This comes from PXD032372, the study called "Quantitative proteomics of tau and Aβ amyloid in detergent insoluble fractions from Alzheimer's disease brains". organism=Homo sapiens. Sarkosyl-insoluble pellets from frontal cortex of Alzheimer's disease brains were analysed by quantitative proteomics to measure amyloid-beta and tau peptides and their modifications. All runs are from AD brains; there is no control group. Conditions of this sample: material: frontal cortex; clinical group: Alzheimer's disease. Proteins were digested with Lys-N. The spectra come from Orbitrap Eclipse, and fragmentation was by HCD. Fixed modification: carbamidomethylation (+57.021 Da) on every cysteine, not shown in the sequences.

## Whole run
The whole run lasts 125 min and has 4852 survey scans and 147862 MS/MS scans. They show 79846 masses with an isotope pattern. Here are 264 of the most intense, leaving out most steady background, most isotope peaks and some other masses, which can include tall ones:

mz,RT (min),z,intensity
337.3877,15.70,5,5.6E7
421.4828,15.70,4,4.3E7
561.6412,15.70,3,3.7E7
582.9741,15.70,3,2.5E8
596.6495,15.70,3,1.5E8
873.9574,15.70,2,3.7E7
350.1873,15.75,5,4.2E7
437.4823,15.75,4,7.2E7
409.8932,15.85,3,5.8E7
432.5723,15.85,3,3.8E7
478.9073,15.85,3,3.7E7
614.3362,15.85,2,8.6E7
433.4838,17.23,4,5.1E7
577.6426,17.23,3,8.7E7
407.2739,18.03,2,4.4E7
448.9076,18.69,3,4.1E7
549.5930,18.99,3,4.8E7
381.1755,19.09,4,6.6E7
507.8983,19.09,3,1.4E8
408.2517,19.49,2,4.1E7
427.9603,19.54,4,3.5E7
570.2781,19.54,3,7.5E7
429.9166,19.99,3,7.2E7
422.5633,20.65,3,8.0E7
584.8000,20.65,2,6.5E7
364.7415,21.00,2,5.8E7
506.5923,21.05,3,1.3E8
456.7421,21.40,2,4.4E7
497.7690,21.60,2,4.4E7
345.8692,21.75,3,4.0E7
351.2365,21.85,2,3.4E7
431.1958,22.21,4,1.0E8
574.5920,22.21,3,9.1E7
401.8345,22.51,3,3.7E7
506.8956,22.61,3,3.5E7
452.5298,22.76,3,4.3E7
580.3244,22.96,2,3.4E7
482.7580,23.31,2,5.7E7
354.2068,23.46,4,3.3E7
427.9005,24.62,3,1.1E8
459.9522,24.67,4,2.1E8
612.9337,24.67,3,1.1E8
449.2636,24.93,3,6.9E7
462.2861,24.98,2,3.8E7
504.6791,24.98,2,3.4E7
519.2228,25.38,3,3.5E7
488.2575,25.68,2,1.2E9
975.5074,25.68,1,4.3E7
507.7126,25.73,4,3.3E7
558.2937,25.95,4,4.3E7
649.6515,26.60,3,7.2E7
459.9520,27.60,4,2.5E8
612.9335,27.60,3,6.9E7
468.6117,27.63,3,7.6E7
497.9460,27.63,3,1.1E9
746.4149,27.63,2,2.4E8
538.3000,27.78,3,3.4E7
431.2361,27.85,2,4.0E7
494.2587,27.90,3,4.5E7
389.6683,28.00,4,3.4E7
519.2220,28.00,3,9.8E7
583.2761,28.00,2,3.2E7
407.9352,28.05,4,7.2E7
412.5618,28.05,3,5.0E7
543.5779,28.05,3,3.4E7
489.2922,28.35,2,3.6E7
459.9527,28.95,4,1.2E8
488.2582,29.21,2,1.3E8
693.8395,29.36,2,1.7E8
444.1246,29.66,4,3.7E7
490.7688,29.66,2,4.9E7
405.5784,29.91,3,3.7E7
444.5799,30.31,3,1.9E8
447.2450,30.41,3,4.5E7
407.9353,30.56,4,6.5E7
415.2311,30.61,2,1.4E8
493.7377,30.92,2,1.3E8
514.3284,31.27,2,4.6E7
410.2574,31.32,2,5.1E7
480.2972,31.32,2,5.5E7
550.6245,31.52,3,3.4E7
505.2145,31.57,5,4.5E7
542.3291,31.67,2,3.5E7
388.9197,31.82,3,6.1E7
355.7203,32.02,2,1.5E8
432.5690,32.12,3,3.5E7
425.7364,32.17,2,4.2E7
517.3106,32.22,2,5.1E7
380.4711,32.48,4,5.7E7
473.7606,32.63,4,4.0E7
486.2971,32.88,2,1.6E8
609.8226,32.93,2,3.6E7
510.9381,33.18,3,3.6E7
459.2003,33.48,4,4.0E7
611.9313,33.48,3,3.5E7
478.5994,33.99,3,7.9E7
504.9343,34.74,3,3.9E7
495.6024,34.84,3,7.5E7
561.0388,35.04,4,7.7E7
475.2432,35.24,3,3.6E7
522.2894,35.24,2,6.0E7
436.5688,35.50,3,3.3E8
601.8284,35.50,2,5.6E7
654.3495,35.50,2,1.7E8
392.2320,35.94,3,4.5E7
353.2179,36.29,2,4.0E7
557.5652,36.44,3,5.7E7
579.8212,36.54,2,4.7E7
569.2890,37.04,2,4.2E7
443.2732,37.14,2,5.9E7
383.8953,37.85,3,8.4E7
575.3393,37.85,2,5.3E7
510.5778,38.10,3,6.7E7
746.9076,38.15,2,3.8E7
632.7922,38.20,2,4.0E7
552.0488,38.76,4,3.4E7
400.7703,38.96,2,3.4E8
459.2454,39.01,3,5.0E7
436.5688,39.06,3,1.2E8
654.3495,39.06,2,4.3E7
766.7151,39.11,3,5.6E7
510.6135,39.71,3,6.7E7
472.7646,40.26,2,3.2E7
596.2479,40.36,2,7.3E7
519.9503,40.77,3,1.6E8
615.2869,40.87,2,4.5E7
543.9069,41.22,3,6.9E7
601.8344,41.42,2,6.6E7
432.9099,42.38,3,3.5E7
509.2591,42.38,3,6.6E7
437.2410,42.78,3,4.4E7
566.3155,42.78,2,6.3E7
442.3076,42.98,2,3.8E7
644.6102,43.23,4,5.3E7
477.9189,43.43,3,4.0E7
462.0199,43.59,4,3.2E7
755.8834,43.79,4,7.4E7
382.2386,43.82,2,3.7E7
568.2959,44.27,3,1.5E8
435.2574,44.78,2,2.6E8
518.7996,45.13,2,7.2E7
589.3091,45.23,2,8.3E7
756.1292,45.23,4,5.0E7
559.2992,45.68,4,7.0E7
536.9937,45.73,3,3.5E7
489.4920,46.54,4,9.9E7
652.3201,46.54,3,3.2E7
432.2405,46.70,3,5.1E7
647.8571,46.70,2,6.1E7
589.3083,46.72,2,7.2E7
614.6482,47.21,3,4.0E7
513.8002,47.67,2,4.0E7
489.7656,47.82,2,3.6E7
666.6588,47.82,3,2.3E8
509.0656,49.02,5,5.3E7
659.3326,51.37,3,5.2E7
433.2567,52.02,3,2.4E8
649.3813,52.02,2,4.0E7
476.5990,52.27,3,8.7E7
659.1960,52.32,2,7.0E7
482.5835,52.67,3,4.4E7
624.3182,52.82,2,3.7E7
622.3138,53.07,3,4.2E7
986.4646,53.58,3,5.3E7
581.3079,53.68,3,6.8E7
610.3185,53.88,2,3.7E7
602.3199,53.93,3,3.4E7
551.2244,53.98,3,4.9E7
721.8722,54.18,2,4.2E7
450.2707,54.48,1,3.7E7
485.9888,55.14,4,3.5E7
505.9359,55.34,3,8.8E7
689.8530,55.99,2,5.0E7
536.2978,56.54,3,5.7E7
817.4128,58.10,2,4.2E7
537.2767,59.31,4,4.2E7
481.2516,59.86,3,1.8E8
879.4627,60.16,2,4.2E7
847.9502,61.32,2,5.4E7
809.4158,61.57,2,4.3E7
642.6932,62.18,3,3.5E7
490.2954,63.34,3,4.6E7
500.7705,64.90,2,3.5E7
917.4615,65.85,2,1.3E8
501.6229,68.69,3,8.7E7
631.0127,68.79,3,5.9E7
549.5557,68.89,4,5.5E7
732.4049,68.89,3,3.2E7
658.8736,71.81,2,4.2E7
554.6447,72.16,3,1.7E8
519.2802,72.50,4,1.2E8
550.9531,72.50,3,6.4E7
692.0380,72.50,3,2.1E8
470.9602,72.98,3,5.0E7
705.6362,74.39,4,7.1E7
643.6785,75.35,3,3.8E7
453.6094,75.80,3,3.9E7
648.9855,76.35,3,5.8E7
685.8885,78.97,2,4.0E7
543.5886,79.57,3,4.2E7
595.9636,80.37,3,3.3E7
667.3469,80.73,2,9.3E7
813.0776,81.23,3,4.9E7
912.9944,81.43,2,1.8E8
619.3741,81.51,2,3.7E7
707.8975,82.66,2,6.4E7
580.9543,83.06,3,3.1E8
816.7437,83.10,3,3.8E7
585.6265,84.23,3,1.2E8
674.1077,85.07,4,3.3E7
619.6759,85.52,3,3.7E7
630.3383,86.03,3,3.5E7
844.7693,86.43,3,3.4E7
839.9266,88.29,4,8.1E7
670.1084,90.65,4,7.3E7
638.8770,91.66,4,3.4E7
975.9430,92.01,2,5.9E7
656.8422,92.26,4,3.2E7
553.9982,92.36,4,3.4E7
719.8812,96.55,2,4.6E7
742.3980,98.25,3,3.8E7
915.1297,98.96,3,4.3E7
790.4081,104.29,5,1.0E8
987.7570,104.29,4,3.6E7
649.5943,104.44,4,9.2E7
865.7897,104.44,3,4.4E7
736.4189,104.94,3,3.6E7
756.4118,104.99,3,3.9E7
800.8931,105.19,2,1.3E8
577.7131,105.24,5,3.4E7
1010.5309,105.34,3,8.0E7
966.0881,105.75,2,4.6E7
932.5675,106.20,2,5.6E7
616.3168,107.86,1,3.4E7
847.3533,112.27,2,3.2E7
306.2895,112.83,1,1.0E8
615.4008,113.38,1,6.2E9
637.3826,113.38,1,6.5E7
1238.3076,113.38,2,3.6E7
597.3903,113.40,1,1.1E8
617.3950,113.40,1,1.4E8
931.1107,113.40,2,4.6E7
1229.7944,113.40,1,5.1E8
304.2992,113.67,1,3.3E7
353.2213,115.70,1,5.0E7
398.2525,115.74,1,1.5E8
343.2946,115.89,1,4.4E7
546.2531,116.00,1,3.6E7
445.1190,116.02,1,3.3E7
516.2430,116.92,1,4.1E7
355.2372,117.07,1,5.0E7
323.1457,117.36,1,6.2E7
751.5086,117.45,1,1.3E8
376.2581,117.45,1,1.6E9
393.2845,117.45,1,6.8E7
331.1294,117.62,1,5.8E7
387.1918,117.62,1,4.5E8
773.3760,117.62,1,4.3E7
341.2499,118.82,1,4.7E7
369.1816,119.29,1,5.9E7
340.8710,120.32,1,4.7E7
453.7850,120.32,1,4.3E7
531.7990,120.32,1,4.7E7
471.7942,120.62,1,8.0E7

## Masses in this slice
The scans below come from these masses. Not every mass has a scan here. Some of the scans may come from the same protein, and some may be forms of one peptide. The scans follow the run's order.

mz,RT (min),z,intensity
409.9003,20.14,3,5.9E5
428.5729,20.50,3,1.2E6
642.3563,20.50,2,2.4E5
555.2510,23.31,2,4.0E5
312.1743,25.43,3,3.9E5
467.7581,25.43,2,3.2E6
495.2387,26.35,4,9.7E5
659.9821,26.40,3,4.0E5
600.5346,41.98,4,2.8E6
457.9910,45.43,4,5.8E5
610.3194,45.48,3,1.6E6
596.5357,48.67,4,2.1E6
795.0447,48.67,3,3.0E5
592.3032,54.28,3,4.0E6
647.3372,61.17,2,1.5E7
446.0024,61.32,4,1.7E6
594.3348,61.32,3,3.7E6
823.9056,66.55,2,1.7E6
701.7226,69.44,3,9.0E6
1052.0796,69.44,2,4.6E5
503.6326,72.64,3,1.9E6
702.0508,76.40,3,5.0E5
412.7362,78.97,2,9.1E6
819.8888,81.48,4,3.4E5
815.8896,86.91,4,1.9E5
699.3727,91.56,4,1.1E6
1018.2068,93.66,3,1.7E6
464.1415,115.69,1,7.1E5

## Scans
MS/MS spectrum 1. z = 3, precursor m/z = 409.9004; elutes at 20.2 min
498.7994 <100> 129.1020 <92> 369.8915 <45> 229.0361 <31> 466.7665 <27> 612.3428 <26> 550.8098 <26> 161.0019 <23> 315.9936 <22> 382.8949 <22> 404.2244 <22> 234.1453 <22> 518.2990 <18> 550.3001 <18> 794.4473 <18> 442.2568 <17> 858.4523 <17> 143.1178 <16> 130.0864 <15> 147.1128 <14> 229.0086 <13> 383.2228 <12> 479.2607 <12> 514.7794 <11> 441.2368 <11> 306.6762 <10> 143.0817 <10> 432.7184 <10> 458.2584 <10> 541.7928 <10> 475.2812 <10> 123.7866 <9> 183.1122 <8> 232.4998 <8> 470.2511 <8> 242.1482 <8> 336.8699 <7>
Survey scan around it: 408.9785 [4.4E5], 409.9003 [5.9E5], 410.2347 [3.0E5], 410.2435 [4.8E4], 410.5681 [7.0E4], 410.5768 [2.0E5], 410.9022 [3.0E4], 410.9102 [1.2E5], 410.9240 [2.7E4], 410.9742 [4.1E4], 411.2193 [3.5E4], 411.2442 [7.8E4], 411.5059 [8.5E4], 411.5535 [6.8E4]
Annotated peaks: 129.10 = y1-H2O, 130.09 = y1-NH3, 147.11 = y1, 183.11 = b2-NH3, 234.15 = y2, 242.15 = internal AAV, 306.68 = y5++, 404.22 = precursor-NH3+++, 432.72 = b8-NH3++, 441.24 = b8++, 458.26 = y4-NH3, 470.25 = y8-H2O++, 475.28 = y4, 479.26 = y8++, 514.78 = y9++, 518.30 = y10-CH4SO++, 541.79 = y10-NH3++, 550.30 = y10++, 612.34 = y5, 794.45 = y7-CH4SO, 858.45 = y7
Candidate peptides:
1) KAAVM[Oxidation]VHQLSK [confident, 99%]

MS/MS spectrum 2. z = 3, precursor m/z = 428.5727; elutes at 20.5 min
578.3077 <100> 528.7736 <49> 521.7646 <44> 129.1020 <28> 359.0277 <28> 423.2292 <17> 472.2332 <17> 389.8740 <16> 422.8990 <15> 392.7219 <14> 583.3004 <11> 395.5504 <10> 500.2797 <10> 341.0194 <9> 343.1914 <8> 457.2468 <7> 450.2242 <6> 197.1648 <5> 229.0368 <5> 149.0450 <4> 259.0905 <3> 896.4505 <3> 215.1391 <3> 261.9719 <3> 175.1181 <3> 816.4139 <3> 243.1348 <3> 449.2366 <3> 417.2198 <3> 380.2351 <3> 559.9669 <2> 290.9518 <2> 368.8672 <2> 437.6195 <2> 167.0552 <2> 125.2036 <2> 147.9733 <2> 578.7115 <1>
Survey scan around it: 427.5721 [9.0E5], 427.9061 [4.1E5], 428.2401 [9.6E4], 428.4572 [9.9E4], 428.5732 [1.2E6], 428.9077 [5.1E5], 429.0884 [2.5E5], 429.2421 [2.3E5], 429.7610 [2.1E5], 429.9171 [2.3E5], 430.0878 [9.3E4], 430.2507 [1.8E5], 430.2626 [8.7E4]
Annotated peaks: 215.14 = internal LE-CO, 243.13 = internal LE, 259.09 = internal EE, 392.72 = b6++, 422.90 = precursor-NH3+++, 423.23 = precursor-NH3+++ iso1, 457.25 = y7++, 500.28 = b4, 521.76 = y8++, 578.31 = y9++, 896.45 = y7-NH3
Candidate peptides:
1) KLEEQRPERV [confident, 99%]

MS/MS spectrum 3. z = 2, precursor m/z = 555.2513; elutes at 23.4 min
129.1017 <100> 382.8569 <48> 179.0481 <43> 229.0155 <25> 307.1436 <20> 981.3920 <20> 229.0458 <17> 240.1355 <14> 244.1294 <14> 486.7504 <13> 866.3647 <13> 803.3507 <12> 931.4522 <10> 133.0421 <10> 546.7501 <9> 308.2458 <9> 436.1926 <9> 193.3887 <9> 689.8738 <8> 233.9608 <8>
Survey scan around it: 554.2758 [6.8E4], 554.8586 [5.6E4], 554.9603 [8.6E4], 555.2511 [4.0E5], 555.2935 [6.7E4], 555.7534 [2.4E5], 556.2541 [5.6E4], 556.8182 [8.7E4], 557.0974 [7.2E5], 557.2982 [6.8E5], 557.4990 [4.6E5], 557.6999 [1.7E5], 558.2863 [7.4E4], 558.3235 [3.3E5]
Annotated peaks: 133.04 = C(cam) immonium, 179.05 = y1, 244.13 = b2, 307.14 = y2, 436.19 = y3, 803.35 = b7, 866.36 = y7, 931.45 = b8, 981.39 = y8
Candidate peptides:
1) KDGLEMEKC [confident, 99%]

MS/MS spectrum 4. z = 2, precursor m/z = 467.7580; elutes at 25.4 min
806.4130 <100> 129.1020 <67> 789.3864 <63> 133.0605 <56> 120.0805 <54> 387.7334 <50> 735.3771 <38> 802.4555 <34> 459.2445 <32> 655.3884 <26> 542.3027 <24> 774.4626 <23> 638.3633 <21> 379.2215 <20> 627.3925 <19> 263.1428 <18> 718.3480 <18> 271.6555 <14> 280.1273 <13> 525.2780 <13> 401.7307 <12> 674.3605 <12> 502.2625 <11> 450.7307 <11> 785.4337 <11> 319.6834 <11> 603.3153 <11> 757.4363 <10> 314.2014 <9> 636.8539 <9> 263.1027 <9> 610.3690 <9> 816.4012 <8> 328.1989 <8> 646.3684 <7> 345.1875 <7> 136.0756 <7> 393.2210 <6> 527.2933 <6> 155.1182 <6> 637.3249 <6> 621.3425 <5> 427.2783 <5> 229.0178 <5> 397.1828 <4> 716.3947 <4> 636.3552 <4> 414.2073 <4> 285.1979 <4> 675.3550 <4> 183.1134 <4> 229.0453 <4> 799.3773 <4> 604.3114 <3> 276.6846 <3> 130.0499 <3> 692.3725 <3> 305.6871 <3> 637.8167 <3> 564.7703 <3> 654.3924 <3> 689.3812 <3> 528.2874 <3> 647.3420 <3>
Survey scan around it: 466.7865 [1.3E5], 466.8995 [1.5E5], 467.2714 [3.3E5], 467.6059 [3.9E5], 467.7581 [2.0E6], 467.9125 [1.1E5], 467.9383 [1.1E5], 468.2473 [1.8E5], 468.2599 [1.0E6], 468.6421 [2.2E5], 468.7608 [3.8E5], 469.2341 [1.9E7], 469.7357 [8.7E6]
Annotated peaks: 120.08 = F immonium, 133.06 = y1, 183.11 = b2-NH3, 263.10 = y2-NH3, 263.14 = b5-NH3++, 271.66 = b5++, 280.13 = y2, 319.68 = b6-NH3++, 328.20 = b6++, 401.73 = b7++, 414.21 = internal AARD, 427.28 = b4, 459.24 = precursor-NH3++, 525.28 = b5-NH3, 542.30 = b5, 627.39 = a6, 638.36 = b6-NH3, 655.39 = b6, 718.35 = y6-NH3, 735.38 = y6, 774.46 = a7, 785.43 = b7-NH3, 789.39 = y7-NH3, 802.46 = b7, 806.41 = y7
Candidate peptides:
1) KAARDIFN [confident, 99%]

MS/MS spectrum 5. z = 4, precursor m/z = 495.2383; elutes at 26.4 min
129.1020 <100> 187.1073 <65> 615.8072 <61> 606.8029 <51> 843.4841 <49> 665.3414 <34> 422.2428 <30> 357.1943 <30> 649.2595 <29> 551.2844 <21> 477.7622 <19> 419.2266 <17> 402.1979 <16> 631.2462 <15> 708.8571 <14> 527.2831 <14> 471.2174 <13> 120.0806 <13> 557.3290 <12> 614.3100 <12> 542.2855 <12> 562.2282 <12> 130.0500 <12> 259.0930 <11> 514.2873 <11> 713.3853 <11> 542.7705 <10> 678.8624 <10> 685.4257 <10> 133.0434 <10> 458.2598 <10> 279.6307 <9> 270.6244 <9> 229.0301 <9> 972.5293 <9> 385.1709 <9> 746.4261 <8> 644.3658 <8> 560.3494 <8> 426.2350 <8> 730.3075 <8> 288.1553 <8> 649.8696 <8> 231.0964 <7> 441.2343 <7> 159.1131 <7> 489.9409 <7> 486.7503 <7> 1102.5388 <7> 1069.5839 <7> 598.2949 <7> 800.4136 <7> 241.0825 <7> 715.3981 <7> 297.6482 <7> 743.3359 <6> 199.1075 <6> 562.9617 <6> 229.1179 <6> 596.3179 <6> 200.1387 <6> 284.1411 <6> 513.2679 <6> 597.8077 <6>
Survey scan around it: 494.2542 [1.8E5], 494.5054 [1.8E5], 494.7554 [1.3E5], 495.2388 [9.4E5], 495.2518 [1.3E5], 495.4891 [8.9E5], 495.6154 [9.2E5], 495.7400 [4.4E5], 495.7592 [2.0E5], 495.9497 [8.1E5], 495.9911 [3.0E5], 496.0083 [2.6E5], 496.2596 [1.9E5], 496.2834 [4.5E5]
Annotated peaks: 129.10 = y1-H2O, 133.04 = C(cam) immonium, 199.11 = b2-NH3, 229.12 = internal VE, 231.10 = internal EE-CO, 241.08 = internal EE-H2O, 259.09 = internal EE, 284.14 = internal PW, 385.17 = b4-NH3, 402.20 = b4, 422.24 = y6++, 477.76 = y7-H2O++, 542.29 = y8-H2O++, 542.77 = y8-NH3++, 551.28 = y8++, 560.35 = y4, 562.23 = b5, 606.80 = y9-H2O++, 615.81 = y9++, 631.25 = b6-H2O, 649.26 = b6, 665.34 = y10++, 708.86 = y11++, 730.31 = b7-H2O, 746.43 = y5, 843.48 = y6, 972.53 = y7
Candidate peptides:
1) KSADCSVEEEPWKREK [confident, 99%]
Probable second peptide in the scan: KTLDVKSPEAKTPA, 3+, precursor 495.62. Ions: 187.11 = y2, 288.16 = y3, 458.26 = b4, 557.33 = b5, 685.43 = b6, 713.39 = y7, 800.41 = y8, 1069.58 = b10

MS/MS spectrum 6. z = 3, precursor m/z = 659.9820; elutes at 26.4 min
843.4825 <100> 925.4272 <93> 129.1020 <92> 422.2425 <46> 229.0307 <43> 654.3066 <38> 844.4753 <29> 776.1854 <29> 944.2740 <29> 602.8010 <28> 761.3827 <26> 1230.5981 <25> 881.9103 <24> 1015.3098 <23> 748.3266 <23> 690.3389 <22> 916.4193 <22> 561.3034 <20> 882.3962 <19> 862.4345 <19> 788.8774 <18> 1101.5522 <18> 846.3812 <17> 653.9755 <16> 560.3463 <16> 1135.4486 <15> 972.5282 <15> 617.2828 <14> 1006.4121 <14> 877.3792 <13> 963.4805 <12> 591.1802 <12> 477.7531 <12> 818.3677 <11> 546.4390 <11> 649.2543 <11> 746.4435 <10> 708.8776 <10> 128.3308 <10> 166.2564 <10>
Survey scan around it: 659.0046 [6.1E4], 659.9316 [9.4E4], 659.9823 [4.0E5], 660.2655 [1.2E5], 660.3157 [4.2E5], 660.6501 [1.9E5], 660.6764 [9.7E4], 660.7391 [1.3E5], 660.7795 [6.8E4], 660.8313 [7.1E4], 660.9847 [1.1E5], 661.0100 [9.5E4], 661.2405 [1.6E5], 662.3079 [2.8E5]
The same neutral mass as scan 5, in a different charge state and at about the same time. Shared peaks include scan 5's b6, y4, y5, y6, y6++ and y7.
Annotated peaks: 129.10 = y1-H2O, 422.24 = y6++, 477.75 = y7-H2O++, 560.35 = y4, 617.28 = y15+++, 649.25 = b6, 653.98 = precursor-H2O+++, 654.31 = precursor-NH3+++, 746.44 = y5, 748.33 = b7, 788.88 = y12++, 843.48 = y6, 846.38 = y13++, 877.38 = b8, 881.91 = y14++, 916.42 = b15++, 925.43 = y15++, 972.53 = y7, 1006.41 = b9, 1101.55 = y8, 1135.45 = b10, 1230.60 = y9
Candidate peptides:
1) KSADCSVEEEPWKREK [confident, 99%]

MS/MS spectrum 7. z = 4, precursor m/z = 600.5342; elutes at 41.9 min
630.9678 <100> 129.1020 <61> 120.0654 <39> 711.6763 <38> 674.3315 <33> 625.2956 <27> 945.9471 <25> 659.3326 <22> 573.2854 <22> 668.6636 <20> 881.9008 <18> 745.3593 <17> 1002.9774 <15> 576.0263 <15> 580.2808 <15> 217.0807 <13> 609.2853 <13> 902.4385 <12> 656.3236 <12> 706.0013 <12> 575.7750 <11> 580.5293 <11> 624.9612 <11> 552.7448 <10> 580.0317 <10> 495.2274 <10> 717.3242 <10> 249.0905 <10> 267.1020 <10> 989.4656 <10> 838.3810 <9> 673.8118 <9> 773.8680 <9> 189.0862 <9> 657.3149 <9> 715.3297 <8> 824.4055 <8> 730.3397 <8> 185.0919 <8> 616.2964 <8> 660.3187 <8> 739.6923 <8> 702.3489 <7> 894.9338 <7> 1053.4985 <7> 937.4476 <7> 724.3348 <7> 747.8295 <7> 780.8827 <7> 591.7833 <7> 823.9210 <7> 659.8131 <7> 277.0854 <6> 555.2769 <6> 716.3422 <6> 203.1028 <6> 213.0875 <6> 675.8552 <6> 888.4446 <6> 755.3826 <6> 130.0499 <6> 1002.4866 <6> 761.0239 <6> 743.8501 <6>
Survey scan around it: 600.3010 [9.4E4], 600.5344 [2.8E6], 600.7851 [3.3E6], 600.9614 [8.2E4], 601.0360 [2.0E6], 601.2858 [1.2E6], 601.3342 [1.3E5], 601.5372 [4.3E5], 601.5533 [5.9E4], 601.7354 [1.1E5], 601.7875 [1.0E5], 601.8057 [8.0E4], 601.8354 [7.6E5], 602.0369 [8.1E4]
Annotated peaks: 120.07 = y1, 189.09 = internal SE-CO, 203.10 = y2-CH4SO, 217.08 = internal SE, 249.09 = y2-H2O, 267.10 = y2, 277.09 = internal EM[Oxidation], 555.28 = b5-H2O, 573.29 = b5, 630.97 = b16+++, 656.32 = b6-H2O, 657.31 = b6-NH3, 668.66 = b17+++, 674.33 = b6, 711.68 = b18+++, 755.38 = b13++, 823.92 = b14++, 888.44 = b15++, 902.44 = b8, 937.45 = b16-NH3++, 945.95 = b16++, 989.47 = b9, 1002.49 = b17++
Candidate peptides:
1) KSELDTIDSQHRVHEDIEM[Oxidation]T [confident, 99%]

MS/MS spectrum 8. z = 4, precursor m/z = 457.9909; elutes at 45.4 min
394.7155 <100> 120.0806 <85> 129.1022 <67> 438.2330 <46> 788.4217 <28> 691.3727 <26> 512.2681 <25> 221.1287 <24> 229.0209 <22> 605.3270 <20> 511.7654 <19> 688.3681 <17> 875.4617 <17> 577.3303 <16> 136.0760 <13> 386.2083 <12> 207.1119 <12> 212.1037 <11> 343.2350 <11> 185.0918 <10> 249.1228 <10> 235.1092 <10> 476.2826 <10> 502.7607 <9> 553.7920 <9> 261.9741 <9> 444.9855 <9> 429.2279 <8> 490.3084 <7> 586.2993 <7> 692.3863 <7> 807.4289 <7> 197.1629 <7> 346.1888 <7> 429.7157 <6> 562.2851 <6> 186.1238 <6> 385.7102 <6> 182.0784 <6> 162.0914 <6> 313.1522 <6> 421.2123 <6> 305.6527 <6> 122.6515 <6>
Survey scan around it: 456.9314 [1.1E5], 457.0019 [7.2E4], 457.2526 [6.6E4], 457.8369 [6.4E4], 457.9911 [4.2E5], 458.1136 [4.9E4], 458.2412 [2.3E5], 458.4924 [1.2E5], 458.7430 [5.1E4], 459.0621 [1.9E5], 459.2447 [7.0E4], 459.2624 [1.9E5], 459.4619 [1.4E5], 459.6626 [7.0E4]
Annotated peaks: 120.08 = F immonium, 185.09 = internal SP, 186.12 = internal GK, 207.11 = internal FS-CO, 212.10 = internal PN, 221.13 = internal TF-CO, 235.11 = internal FS, 249.12 = internal TF, 313.15 = internal PNT, 343.24 = b3, 346.19 = y7++, 385.71 = y8-H2O++, 386.21 = y8-NH3++, 394.72 = y8++, 429.23 = y9-H2O++, 429.72 = y9-NH3++, 438.23 = y9++, 476.28 = y5, 490.31 = b4, 502.76 = y10-H2O++, 511.77 = y10++, 512.27 = b9-H2O++, 562.29 = y11++, 577.33 = y6, 605.33 = b5, 688.37 = b6-H2O, 691.37 = y7, 788.42 = y8, 807.43 = b7, 875.46 = y9
Candidate peptides:
1) KLTFDTTFSPNTGKKSG [confident, 99%]

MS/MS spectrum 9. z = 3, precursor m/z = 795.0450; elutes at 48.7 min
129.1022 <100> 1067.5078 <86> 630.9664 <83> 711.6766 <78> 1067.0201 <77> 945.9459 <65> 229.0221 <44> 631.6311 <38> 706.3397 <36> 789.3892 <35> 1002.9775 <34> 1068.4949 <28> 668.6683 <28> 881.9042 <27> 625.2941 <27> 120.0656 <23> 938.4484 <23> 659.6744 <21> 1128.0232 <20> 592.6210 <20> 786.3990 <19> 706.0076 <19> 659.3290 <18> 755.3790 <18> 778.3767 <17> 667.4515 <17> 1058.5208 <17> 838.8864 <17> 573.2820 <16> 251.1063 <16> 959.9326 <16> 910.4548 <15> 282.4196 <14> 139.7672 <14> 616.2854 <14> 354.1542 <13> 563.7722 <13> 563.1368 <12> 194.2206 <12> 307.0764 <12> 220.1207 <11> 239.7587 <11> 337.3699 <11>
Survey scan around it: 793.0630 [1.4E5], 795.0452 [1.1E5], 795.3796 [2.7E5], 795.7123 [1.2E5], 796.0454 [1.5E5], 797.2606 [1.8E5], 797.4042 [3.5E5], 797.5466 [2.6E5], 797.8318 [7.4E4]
Compared with scan 7, this peptide measures about 15.99 Da lighter. The peaks in common include scan 7's b5, b13++, b16++ and y1. Shifted by that mass: that scan's y2 to 251.11.
Annotated peaks: 120.07 = y1, 251.11 = y2, 573.28 = b5, 625.29 = y10-NH3++, 755.38 = b13++, 945.95 = b16++, 1058.52 = b18-NH3++, 1067.02 = b18++, 1128.02 = y19++
Candidate peptides:
1) KSELDTIDSQHRVHEDIEMT [fairly confident, 90%]

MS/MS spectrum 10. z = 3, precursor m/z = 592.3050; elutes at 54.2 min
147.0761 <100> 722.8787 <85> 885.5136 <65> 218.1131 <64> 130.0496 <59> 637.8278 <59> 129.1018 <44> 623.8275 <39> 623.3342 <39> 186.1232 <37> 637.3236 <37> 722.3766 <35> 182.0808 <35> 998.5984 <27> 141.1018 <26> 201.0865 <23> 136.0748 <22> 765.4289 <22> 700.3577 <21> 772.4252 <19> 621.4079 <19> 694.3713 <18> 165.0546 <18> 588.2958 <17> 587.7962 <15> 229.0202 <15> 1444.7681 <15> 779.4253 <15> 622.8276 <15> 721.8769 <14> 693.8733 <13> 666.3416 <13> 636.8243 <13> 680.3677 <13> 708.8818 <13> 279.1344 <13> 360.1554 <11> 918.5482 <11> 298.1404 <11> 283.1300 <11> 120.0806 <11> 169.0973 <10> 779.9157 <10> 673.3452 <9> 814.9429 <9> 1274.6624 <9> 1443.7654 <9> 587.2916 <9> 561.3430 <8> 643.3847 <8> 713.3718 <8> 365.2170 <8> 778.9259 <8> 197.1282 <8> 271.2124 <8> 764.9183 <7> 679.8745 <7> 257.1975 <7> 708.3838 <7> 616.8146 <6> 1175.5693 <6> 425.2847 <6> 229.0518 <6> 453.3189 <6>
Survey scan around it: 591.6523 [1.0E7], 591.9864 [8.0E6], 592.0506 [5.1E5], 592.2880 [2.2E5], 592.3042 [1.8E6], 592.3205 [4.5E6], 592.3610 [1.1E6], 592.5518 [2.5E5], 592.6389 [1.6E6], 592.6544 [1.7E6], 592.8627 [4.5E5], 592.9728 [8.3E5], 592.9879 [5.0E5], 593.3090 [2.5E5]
Annotated peaks: 120.08 = F immonium, 129.10 = b2++, 136.07 = Y immonium, 182.08 = y1, 257.20 = b2, 283.13 = y2, 425.28 = b4, 621.41 = b6, 918.55 = b9
Candidate peptides:
1) KKPAPVPAEPFDNTTY [fairly confident, 90%]

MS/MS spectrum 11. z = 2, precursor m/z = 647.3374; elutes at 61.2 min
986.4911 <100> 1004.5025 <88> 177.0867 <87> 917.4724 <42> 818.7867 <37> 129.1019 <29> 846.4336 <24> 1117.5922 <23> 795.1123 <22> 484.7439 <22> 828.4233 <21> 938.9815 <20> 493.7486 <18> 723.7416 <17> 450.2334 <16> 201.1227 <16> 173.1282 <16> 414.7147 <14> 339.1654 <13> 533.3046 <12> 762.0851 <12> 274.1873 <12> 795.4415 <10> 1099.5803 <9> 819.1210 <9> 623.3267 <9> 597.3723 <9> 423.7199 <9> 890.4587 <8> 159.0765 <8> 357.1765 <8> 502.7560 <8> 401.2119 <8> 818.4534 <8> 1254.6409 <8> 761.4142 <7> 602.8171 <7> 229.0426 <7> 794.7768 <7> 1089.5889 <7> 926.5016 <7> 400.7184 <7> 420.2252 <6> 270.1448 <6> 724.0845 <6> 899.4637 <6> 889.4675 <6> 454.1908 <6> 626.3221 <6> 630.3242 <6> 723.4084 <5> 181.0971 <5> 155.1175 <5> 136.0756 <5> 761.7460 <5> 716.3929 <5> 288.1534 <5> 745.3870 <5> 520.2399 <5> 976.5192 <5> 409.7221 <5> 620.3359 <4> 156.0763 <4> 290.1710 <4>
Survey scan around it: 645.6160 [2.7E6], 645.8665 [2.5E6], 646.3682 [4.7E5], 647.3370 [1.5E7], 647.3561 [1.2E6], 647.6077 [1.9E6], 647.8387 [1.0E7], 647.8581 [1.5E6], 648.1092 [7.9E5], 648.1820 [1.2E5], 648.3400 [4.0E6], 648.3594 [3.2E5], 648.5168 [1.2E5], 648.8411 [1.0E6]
Annotated peaks: 136.08 = Y immonium, 159.08 = y2-H2O, 173.13 = internal SI-CO, 177.09 = y2, 201.12 = internal SI, 270.14 = internal PTA, 288.15 = internal SIS, 290.17 = y3, 357.18 = internal QLD, 414.71 = b7-H2O++, 420.23 = b3, 423.72 = b7++, 450.23 = b8-H2O++, 493.75 = b9-H2O++, 502.76 = b9++, 520.24 = internal YQLD, 533.30 = b4, 602.82 = b11++, 630.32 = b5-H2O, 745.39 = b6, 828.42 = b7-H2O, 846.43 = b7, 899.46 = b8-H2O, 917.47 = b8, 986.49 = b9-H2O, 1004.50 = b9, 1089.59 = a10, 1099.58 = b10-H2O, 1117.59 = b10
Candidate peptides:
1) KYQLDPTASISA [confident, 99%]

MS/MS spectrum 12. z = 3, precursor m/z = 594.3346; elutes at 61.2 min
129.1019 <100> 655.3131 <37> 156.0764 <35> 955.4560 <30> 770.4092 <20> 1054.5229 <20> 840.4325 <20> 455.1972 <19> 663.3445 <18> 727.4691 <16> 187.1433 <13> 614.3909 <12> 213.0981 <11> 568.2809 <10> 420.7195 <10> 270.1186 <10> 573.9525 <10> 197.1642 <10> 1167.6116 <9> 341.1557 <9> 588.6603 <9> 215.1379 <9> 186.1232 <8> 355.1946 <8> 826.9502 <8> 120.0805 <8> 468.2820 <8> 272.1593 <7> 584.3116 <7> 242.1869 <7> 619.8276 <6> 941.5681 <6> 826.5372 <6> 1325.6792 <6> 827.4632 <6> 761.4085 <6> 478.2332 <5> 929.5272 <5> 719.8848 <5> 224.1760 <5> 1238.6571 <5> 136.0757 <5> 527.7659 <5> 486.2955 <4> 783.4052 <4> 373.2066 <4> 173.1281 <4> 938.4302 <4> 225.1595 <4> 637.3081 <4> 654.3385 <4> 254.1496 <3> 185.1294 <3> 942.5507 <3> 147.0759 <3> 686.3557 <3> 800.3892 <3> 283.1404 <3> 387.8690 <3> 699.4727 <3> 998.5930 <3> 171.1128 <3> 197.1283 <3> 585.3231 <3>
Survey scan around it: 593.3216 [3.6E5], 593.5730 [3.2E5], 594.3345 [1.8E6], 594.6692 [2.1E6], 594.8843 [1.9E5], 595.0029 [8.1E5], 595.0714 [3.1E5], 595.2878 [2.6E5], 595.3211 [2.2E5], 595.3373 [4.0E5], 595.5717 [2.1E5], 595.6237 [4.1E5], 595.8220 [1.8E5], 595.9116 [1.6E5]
Annotated peaks: 156.08 = y1, 185.13 = internal AL, 186.12 = internal GK, 187.14 = internal LT-CO, 197.13 = internal LT-H2O, 213.10 = y2, 215.14 = internal LT, 224.18 = b2-H2O, 225.16 = b2-NH3, 242.19 = b2, 254.15 = internal LSA-H2O, 270.12 = y3, 272.16 = internal LSA, 341.16 = y4, 373.21 = internal TLSA, 420.72 = y9++, 455.20 = y5, 478.23 = y10++, 527.77 = y11++, 568.28 = y6, 584.31 = y12++, 588.66 = precursor-NH3+++, 614.39 = b6, 619.83 = y13++, 637.31 = y7-H2O, 654.34 = y14-H2O++, 655.31 = y7, 663.34 = y14++, 699.47 = a7, 719.88 = y15++, 727.47 = b7, 761.41 = y16-H2O++, 770.41 = y16++, 783.41 = y8, 826.54 = b8, 826.95 = y17++, 840.43 = y9, 938.43 = y10-NH3, 941.57 = b9, 955.46 = y10, 998.59 = b10, 1054.52 = y11, 1167.61 = y12, 1238.66 = y13, 1325.68 = y14
Candidate peptides:
1) KLTLSALVDGKSINAGGH [confident, 99%]

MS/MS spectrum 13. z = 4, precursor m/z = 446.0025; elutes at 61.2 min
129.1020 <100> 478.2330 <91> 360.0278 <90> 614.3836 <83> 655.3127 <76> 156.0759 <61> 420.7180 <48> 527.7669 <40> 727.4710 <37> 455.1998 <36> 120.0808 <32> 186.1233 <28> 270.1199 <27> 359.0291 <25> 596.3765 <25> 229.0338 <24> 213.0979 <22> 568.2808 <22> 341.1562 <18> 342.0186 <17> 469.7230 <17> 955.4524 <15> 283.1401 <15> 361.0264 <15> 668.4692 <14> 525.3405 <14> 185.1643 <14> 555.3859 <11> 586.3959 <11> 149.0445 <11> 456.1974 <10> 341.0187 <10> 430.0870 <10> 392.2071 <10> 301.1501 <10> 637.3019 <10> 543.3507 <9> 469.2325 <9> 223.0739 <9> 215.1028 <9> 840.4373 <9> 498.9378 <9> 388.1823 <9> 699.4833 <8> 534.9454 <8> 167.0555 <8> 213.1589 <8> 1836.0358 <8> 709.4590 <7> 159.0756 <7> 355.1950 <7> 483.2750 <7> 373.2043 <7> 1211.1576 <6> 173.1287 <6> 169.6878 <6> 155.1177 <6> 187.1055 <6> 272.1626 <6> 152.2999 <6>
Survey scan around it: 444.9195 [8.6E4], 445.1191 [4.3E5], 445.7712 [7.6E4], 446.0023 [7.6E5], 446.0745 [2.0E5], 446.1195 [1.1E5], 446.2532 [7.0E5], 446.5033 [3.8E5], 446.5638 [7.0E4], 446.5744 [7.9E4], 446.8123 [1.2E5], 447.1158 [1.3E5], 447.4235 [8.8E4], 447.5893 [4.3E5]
Same neutral mass as scan 12, in a different charge state and at about the same time. The peaks in common include scan 12's y5, y6, y7, y9, y9++, y10, y10++ and y11++.
Annotated peaks: 156.08 = y1, 159.08 = internal SA, 185.16 = internal LV-CO, 186.12 = internal GK, 187.11 = internal VD-CO, 213.10 = y2, 213.16 = internal LV, 215.10 = internal VD, 270.12 = y3, 272.16 = internal LSA, 301.15 = internal DGK, 341.16 = y4, 388.18 = internal DGKS, 392.21 = y8++, 420.72 = y9++, 455.20 = y5, 469.23 = y10-H2O++, 469.72 = y10-NH3++, 478.23 = y10++, 525.34 = b5-H2O, 527.77 = y11++, 543.35 = b5, 568.28 = y6, 596.38 = b6-H2O, 614.38 = b6, 637.30 = y7-H2O, 655.31 = y7, 709.46 = b7-H2O, 727.47 = b7, 840.44 = y9, 955.45 = y10
Candidate peptides:
1) KLTLSALVDGKSINAGGH [confident, 99%]

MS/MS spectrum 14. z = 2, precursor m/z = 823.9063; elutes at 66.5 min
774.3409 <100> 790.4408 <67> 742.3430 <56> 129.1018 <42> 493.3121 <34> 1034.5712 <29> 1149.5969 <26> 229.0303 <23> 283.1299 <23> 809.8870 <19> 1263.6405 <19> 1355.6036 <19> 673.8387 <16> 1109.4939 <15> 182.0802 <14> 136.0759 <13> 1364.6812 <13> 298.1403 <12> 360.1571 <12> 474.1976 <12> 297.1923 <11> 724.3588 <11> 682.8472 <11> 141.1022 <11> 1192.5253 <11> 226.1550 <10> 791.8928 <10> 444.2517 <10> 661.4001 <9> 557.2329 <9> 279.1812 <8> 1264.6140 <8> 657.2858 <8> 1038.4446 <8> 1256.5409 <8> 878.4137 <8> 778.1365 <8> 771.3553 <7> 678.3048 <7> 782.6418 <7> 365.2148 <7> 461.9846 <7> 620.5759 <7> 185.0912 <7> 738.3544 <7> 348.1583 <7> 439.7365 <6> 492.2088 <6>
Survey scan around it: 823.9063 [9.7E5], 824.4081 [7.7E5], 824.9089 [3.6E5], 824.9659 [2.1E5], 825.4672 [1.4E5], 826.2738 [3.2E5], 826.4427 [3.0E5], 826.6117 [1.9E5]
Compared with scan 10, the neutral mass is about 128.10 Da lighter. Shared peaks include that scan's y1 and y2. Moved by the same mass: scan 10's b4 to 297.19 (b3 here), b6 to 493.31 (b5 here), b9 to 790.44 (b8 here).
Annotated peaks: 136.08 = Y immonium, 182.08 = y1, 226.16 = b2, 279.18 = b3-H2O, 283.13 = y2, 297.19 = b3, 298.14 = internal PAE, 360.16 = internal PFD, 444.25 = b9++, 474.20 = internal PFDN, 493.31 = b5, 657.29 = internal PAEPFD, 661.40 = b7, 673.84 = b13-H2O++, 682.85 = b13++, 724.36 = b14-H2O++, 790.44 = b8, 1034.57 = b10, 1149.60 = b11, 1263.64 = b12, 1364.68 = b13
Candidate peptides:
1) KPAPVPAEPFDNTTY [confident, 99%]

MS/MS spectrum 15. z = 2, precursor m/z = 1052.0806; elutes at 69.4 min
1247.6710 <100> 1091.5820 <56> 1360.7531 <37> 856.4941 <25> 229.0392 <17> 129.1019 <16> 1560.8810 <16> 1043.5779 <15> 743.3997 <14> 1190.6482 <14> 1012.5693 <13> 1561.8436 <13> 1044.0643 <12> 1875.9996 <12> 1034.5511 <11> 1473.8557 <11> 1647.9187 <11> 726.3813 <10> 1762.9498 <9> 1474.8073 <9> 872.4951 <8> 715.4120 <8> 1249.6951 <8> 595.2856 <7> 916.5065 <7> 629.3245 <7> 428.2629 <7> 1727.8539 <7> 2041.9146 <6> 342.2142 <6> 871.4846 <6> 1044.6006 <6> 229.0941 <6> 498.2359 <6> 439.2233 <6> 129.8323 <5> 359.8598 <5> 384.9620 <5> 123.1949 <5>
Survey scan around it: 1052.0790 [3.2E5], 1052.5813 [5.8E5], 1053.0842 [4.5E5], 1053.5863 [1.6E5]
Annotated peaks: 229.09 = internal NN, 342.21 = b3, 428.26 = y4, 439.22 = b4-NH3, 715.41 = a7, 726.38 = b7-NH3, 743.40 = b7, 856.49 = b8, 871.48 = y8, 916.51 = b17++, 1012.57 = b10, 1034.55 = y9, 1043.58 = precursor-NH3++, 1091.58 = y10, 1190.65 = y11, 1247.67 = y12, 1360.75 = y13, 1473.86 = y14, 1560.88 = y15, 1647.92 = y16, 1876.00 = y18
Candidate peptides:
1) KVNNSSLIGVGYTQTLRPGV [confident, 99%]

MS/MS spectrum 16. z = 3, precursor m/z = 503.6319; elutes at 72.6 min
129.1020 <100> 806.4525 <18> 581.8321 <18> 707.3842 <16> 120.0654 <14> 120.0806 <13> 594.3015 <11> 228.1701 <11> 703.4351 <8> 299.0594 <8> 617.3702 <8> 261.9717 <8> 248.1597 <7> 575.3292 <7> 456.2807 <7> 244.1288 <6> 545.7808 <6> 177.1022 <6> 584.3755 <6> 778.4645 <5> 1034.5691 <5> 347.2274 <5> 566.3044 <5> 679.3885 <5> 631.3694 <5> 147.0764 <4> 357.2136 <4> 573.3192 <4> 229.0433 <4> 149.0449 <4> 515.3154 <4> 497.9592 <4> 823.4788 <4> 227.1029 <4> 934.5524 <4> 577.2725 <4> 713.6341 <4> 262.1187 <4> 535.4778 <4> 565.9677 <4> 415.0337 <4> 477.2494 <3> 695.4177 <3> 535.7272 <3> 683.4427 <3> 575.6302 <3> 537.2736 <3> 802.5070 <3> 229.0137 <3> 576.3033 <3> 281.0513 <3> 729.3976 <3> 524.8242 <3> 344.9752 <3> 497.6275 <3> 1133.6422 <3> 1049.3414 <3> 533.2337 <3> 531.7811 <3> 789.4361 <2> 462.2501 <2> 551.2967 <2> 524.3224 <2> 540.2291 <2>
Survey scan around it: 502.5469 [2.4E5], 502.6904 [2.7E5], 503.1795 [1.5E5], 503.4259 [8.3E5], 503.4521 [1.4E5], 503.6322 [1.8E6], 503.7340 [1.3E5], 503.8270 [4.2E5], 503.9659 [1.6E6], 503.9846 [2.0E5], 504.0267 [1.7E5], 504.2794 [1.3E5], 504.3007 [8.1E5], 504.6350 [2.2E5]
Annotated peaks: 120.07 = y1, 120.08 = F immonium, 248.16 = y2, 262.12 = internal GFG, 347.23 = y3, 357.21 = internal KLD, 456.28 = internal VKLD, 462.25 = y4, 497.63 = precursor-H2O+++, 497.96 = precursor-NH3+++, 515.32 = b10-H2O++, 524.32 = b10++, 524.82 = b10++ iso1, 537.27 = b5, 566.30 = a6, 573.32 = b11-NH3++, 575.33 = y5, 576.30 = b6-H2O, 577.27 = b6-NH3, 581.83 = b11++, 594.30 = b6, 631.37 = b12++, 679.39 = a7, 695.42 = b13++, 703.44 = y6, 707.38 = b7, 789.44 = b8-NH3, 802.51 = y7, 806.45 = b8, 934.55 = b9
Candidate peptides:
1) KGFGFGLVKLDVKT [confident, 99%]

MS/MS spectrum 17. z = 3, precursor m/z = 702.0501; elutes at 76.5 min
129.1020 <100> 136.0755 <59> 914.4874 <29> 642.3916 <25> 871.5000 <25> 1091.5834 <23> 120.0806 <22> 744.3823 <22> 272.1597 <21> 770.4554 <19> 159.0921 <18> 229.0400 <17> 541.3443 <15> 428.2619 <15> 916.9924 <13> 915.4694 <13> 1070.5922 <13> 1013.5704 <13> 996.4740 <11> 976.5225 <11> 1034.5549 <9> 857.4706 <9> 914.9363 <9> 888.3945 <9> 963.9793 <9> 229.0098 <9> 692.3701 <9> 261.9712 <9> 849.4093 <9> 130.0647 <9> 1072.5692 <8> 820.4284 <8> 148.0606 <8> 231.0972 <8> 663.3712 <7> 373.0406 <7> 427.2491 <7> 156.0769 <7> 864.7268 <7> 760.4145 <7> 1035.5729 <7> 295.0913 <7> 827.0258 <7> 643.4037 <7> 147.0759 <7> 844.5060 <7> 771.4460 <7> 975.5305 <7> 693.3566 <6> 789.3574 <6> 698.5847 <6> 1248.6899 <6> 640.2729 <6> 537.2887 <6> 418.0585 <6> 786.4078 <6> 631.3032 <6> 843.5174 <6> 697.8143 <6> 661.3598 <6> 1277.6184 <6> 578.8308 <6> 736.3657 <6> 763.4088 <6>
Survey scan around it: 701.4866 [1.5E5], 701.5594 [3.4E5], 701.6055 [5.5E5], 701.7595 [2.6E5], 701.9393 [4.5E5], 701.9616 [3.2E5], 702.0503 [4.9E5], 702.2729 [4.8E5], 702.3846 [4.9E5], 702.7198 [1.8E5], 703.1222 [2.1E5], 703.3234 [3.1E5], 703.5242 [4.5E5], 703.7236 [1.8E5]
Relative to scan 15, this peptide measures about 0.98 Da heavier. Shared peaks include scan 15's y4, y8, y9 and y10. Moved by the same mass, divided by the ion's charge: scan 15's b7 to 744.38, b8 to 857.47, b10 to 1013.57, b17++ to 916.99.
Annotated peaks: 136.08 = Y immonium, 272.16 = y3, 427.25 = y8-H2O++, 428.26 = y4, 537.29 = y10-H2O++, 541.34 = y5, 631.30 = b6, 642.39 = y6, 744.38 = b7, 770.46 = y7, 857.47 = b8, 871.50 = y8, 914.49 = b9, 916.99 = b17++, 1013.57 = b10, 1034.55 = y9, 1070.59 = b11, 1091.58 = y10
Candidate peptides:
1) KVNN[Deamidated]SSLIGVGYTQTLRPGV [tentative, 50%]
2) KVN[Deamidated]NSSLIGVGYTQTLRPGV [tentative, 45%]
The site of the modification is ambiguous.

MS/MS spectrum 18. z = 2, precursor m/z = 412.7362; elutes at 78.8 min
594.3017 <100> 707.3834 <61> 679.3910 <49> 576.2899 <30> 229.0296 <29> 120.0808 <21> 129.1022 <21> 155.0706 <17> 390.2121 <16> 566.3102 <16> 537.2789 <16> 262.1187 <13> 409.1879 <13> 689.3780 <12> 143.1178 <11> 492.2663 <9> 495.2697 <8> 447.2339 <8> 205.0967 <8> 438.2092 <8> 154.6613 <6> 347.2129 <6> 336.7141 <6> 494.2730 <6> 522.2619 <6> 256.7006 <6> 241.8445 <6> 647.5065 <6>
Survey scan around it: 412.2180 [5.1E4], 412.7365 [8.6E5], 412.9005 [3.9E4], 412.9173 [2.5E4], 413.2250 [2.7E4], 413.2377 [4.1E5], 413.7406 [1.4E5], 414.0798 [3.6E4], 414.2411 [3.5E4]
Compared with scan 16, the neutral mass is about 684.42 Da lighter. Recurring here: that scan's b5, b6 and b7.
Annotated peaks: 120.08 = F immonium, 205.10 = internal GF, 262.12 = internal GFG, 390.21 = b4, 409.19 = internal GFGF, 537.28 = b5, 566.31 = a6, 576.29 = b6-H2O, 594.30 = b6, 679.39 = a7, 689.38 = b7-H2O, 707.38 = b7
Candidate peptides:
1) KGFGFGLV [confident, 98%]

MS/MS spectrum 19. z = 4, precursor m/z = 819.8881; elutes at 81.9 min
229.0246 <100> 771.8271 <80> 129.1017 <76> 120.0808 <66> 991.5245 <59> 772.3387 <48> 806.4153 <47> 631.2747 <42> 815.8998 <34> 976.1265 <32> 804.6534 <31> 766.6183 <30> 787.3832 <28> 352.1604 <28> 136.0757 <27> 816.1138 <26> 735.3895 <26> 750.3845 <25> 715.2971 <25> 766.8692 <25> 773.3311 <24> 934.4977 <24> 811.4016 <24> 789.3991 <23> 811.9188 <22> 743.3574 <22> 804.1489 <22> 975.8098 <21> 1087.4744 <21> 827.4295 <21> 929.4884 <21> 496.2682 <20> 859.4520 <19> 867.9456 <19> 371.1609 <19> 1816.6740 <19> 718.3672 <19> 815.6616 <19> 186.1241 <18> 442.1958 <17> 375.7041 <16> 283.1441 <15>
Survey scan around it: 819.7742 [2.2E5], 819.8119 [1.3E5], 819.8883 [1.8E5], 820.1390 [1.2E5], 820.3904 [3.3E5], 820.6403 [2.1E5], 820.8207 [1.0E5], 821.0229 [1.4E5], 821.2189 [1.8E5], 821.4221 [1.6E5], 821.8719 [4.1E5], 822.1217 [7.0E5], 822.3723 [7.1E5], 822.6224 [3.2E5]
Annotated peaks: 120.08 = F immonium, 136.08 = Y immonium, 352.16 = b3, 496.27 = y9++, 631.27 = internal PPSYAD, 715.30 = b12++, 718.37 = y13-H2O++, 735.39 = y6, 771.83 = b13++, 789.40 = y7-NH3, 806.42 = y7, 867.95 = y16++, 934.50 = y8, 975.81 = y26+++, 991.52 = y9
Candidate peptides:
1) [Acetyl]-ATHGQTCARPM[Oxidation]CIPPSYADLGKAARDIFN [fairly confident, 90%]

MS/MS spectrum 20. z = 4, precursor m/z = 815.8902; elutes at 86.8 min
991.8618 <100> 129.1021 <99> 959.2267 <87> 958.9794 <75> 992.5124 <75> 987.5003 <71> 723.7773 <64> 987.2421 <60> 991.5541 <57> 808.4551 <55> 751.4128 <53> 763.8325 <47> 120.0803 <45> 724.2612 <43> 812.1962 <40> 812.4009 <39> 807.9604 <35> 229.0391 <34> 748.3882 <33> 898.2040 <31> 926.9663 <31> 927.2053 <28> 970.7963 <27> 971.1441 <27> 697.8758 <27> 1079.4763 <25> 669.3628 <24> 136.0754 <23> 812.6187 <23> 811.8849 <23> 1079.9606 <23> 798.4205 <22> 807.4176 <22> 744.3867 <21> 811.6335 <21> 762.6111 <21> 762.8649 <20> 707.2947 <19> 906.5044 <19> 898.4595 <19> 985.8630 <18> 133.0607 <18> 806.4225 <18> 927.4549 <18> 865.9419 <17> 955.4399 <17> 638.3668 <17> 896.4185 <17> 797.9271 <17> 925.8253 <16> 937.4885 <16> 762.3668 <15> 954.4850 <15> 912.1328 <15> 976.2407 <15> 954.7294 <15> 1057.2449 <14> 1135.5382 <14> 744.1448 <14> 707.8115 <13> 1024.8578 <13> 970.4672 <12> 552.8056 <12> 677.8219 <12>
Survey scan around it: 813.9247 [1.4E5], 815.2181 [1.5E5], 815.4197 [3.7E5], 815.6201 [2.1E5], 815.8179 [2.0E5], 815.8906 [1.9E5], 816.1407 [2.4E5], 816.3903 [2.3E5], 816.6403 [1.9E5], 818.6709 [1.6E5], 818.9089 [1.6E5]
Relative to scan 19, the neutral mass is about 15.99 Da lighter. Recurring here: scan 19's y7. Shifted by that mass, divided by the ion's charge: scan 19's b12++ to 707.29, b13++ to 763.83, y26+++ to 970.47.
Annotated peaks: 120.08 = F immonium, 133.06 = y1, 136.08 = Y immonium, 552.81 = y10++, 707.29 = b12++, 762.37 = y14-NH3++, 762.86 = y14-NH3++ iso1, 763.83 = b13++, 806.42 = y7, 811.63 = precursor-NH3++++, 811.88 = precursor-NH3++++ iso1, 970.47 = y26+++, 970.80 = y26+++ iso1
Candidate peptides:
1) [Acetyl]-ATHGQTCARPMCIPPSYADLGKAARDIFN [tentative, 60%]
2) anything else [tentative, 40%]

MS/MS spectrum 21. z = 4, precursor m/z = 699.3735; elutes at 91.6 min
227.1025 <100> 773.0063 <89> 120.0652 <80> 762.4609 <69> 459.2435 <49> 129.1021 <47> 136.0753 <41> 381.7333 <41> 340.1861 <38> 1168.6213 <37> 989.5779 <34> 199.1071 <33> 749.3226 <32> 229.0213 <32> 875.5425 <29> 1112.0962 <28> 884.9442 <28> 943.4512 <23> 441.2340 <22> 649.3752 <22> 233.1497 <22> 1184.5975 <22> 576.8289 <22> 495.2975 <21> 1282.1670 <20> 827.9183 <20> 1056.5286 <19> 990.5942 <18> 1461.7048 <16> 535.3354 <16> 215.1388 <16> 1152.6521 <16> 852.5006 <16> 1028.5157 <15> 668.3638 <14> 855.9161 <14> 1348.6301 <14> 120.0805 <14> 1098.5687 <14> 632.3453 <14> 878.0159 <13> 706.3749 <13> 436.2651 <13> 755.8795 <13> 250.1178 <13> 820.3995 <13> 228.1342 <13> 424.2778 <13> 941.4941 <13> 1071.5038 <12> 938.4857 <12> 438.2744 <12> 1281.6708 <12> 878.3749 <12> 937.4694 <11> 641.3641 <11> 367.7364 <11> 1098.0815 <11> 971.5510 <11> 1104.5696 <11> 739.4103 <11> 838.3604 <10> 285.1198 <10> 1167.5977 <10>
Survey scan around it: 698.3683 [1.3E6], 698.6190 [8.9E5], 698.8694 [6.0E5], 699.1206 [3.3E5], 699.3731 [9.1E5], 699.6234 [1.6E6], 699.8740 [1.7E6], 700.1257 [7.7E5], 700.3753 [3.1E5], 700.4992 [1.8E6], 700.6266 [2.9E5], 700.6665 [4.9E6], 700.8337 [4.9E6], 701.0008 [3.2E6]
Annotated peaks: 120.07 = y1, 136.08 = Y immonium, 199.11 = internal PE-CO, 215.14 = y2-H2O, 227.10 = internal PE, 228.13 = internal NL, 233.15 = y2, 340.19 = internal IPE, 381.73 = b7++, 436.27 = b4, 438.27 = b8++, 441.23 = y4-H2O, 459.24 = y4, 495.30 = b9++, 535.34 = b5, 576.83 = b10++, 632.35 = b6-NH3, 649.38 = b6, 755.88 = b13++, 762.46 = b7, 855.92 = b15++, 875.54 = b8, 971.55 = y9, 989.58 = b9, 1152.65 = b10, 1168.62 = b21++, 1281.67 = b23++, 1282.17 = b23++ iso1
Candidate peptides:
1) KHAVVNLINYQDDAELATRAIPELT [confident, 99%]

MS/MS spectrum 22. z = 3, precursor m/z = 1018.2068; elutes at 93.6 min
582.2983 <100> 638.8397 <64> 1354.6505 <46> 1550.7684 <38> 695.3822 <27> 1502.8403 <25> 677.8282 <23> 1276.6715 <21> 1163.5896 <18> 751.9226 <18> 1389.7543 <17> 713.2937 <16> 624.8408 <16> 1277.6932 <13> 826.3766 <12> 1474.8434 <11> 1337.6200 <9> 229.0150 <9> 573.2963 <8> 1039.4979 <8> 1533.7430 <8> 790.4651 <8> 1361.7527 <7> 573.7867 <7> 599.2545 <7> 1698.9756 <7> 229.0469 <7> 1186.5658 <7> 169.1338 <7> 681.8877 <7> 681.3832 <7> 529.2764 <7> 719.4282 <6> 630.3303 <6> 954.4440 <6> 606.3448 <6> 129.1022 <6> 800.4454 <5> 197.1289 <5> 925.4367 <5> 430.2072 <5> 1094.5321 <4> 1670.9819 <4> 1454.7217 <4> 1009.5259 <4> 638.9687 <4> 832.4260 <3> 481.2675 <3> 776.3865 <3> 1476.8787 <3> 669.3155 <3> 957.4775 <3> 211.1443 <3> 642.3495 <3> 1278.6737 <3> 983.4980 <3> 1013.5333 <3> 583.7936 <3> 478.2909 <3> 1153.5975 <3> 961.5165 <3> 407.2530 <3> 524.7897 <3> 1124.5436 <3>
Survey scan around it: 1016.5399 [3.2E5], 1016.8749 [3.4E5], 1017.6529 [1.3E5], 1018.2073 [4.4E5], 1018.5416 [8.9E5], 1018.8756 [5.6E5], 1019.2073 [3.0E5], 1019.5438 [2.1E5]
Annotated peaks: 481.27 = y9++, 695.38 = y13++, 832.43 = b14++, 961.52 = y9, 1009.53 = b9-H2O, 1013.53 = y18++, 1276.67 = b22++, 1389.75 = y13
Candidate peptides:
1) KFRQQPNAGKKQDHTIVDTVLM[Oxidation]APRSA [tentative, 45%]
2) EKEREREKERELERSVKLAQEGRAP [doubtful, 20%]
3) anything else [doubtful, 35%]
The evidence is split between these peptides.

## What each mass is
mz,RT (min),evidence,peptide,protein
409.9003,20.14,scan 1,KAAVM[Oxidation]VHQLSK,CTNNB1
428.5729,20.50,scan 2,KLEEQRPERV,TPT1 (or a close relative)
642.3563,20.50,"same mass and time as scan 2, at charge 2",KLEEQRPERV,TPT1 (or a close relative)
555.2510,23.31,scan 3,KDGLEMEKC,TPT1
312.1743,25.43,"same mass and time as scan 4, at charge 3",KAARDIFN,VDAC2
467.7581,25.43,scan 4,KAARDIFN,VDAC2
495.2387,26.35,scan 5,KSADCSVEEEPWKREK,SLC1A2
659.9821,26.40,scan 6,KSADCSVEEEPWKREK,SLC1A2
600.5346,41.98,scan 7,KSELDTIDSQHRVHEDIEM[Oxidation]T,SLC1A2
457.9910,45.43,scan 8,KLTFDTTFSPNTGKKSG,VDAC2
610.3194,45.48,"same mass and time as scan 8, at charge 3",KLTFDTTFSPNTGKKSG,VDAC2
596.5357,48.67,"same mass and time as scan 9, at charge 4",KSELDTIDSQHRVHEDIEMT,SLC1A2
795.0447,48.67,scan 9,KSELDTIDSQHRVHEDIEMT,SLC1A2
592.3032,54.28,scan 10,KKPAPVPAEPFDNTTY,NDUFV3
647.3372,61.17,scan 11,KYQLDPTASISA,VDAC2
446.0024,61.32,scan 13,KLTLSALVDGKSINAGGH,VDAC2
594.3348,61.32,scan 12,KLTLSALVDGKSINAGGH,VDAC2
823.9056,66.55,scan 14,KPAPVPAEPFDNTTY,NDUFV3
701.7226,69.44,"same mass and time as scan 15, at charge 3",KVNNSSLIGVGYTQTLRPGV,VDAC2
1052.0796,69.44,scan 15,KVNNSSLIGVGYTQTLRPGV,VDAC2
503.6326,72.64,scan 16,KGFGFGLVKLDVKT,VDAC2
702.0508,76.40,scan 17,KVNN[Deamidated]SSLIGVGYTQTLRPGV (site uncertain),VDAC2
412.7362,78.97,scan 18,KGFGFGLV,VDAC2
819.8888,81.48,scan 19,[Acetyl]-ATHGQTCARPM[Oxidation]CIPPSYADLGKAARDIFN,VDAC2
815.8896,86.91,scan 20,[Acetyl]-ATHGQTCARPMCIPPSYADLGKAARDIFN (uncertain),"VDAC2, if the peptide is right"
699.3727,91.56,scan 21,KHAVVNLINYQDDAELATRAIPELT,CTNNB1
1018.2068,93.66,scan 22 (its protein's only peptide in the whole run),KFRQQPNAGKKQDHTIVDTVLM[Oxidation]APRSA (only a guess),"ITGB4, if the peptide is right (rests on one peptide)"
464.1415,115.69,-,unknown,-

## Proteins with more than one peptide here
- Scans 1 and 21: 2 peptides of Catenin beta-1 (CTNNB1, P35222). These scans cover residues 133-157 and 170-180 of its 781 residues.
- Scans 2 and 3: 2 peptides of Translationally-controlled tumor protein (TPT1, P13693). These scans cover residues 102-111 and 164-172 of its 172 residues. 1 of the peptides could also come from a close relative.
- Scans 4, 8, 11, 12, 13, 15, 16, 17, 18 and 19: 8 peptides of Non-selective voltage-gated ion channel VDAC2 (VDAC2, P45880). These scans cover residues 2-44, 107-123 and 235-284 of its 294 residues. Scan 20 may belong here too.
- Scans 5, 6, 7 and 9: 2 peptides of Excitatory amino acid transporter 2 (SLC1A2, P43004). These scans cover residues 498-517 and 559-574 of its 574 residues.
- Scans 10 and 14: 2 peptides of NADH dehydrogenase [ubiquinone] flavoprotein 3, mitochondrial (NDUFV3, P56181). These scans cover residues 56-71 of its 108 residues.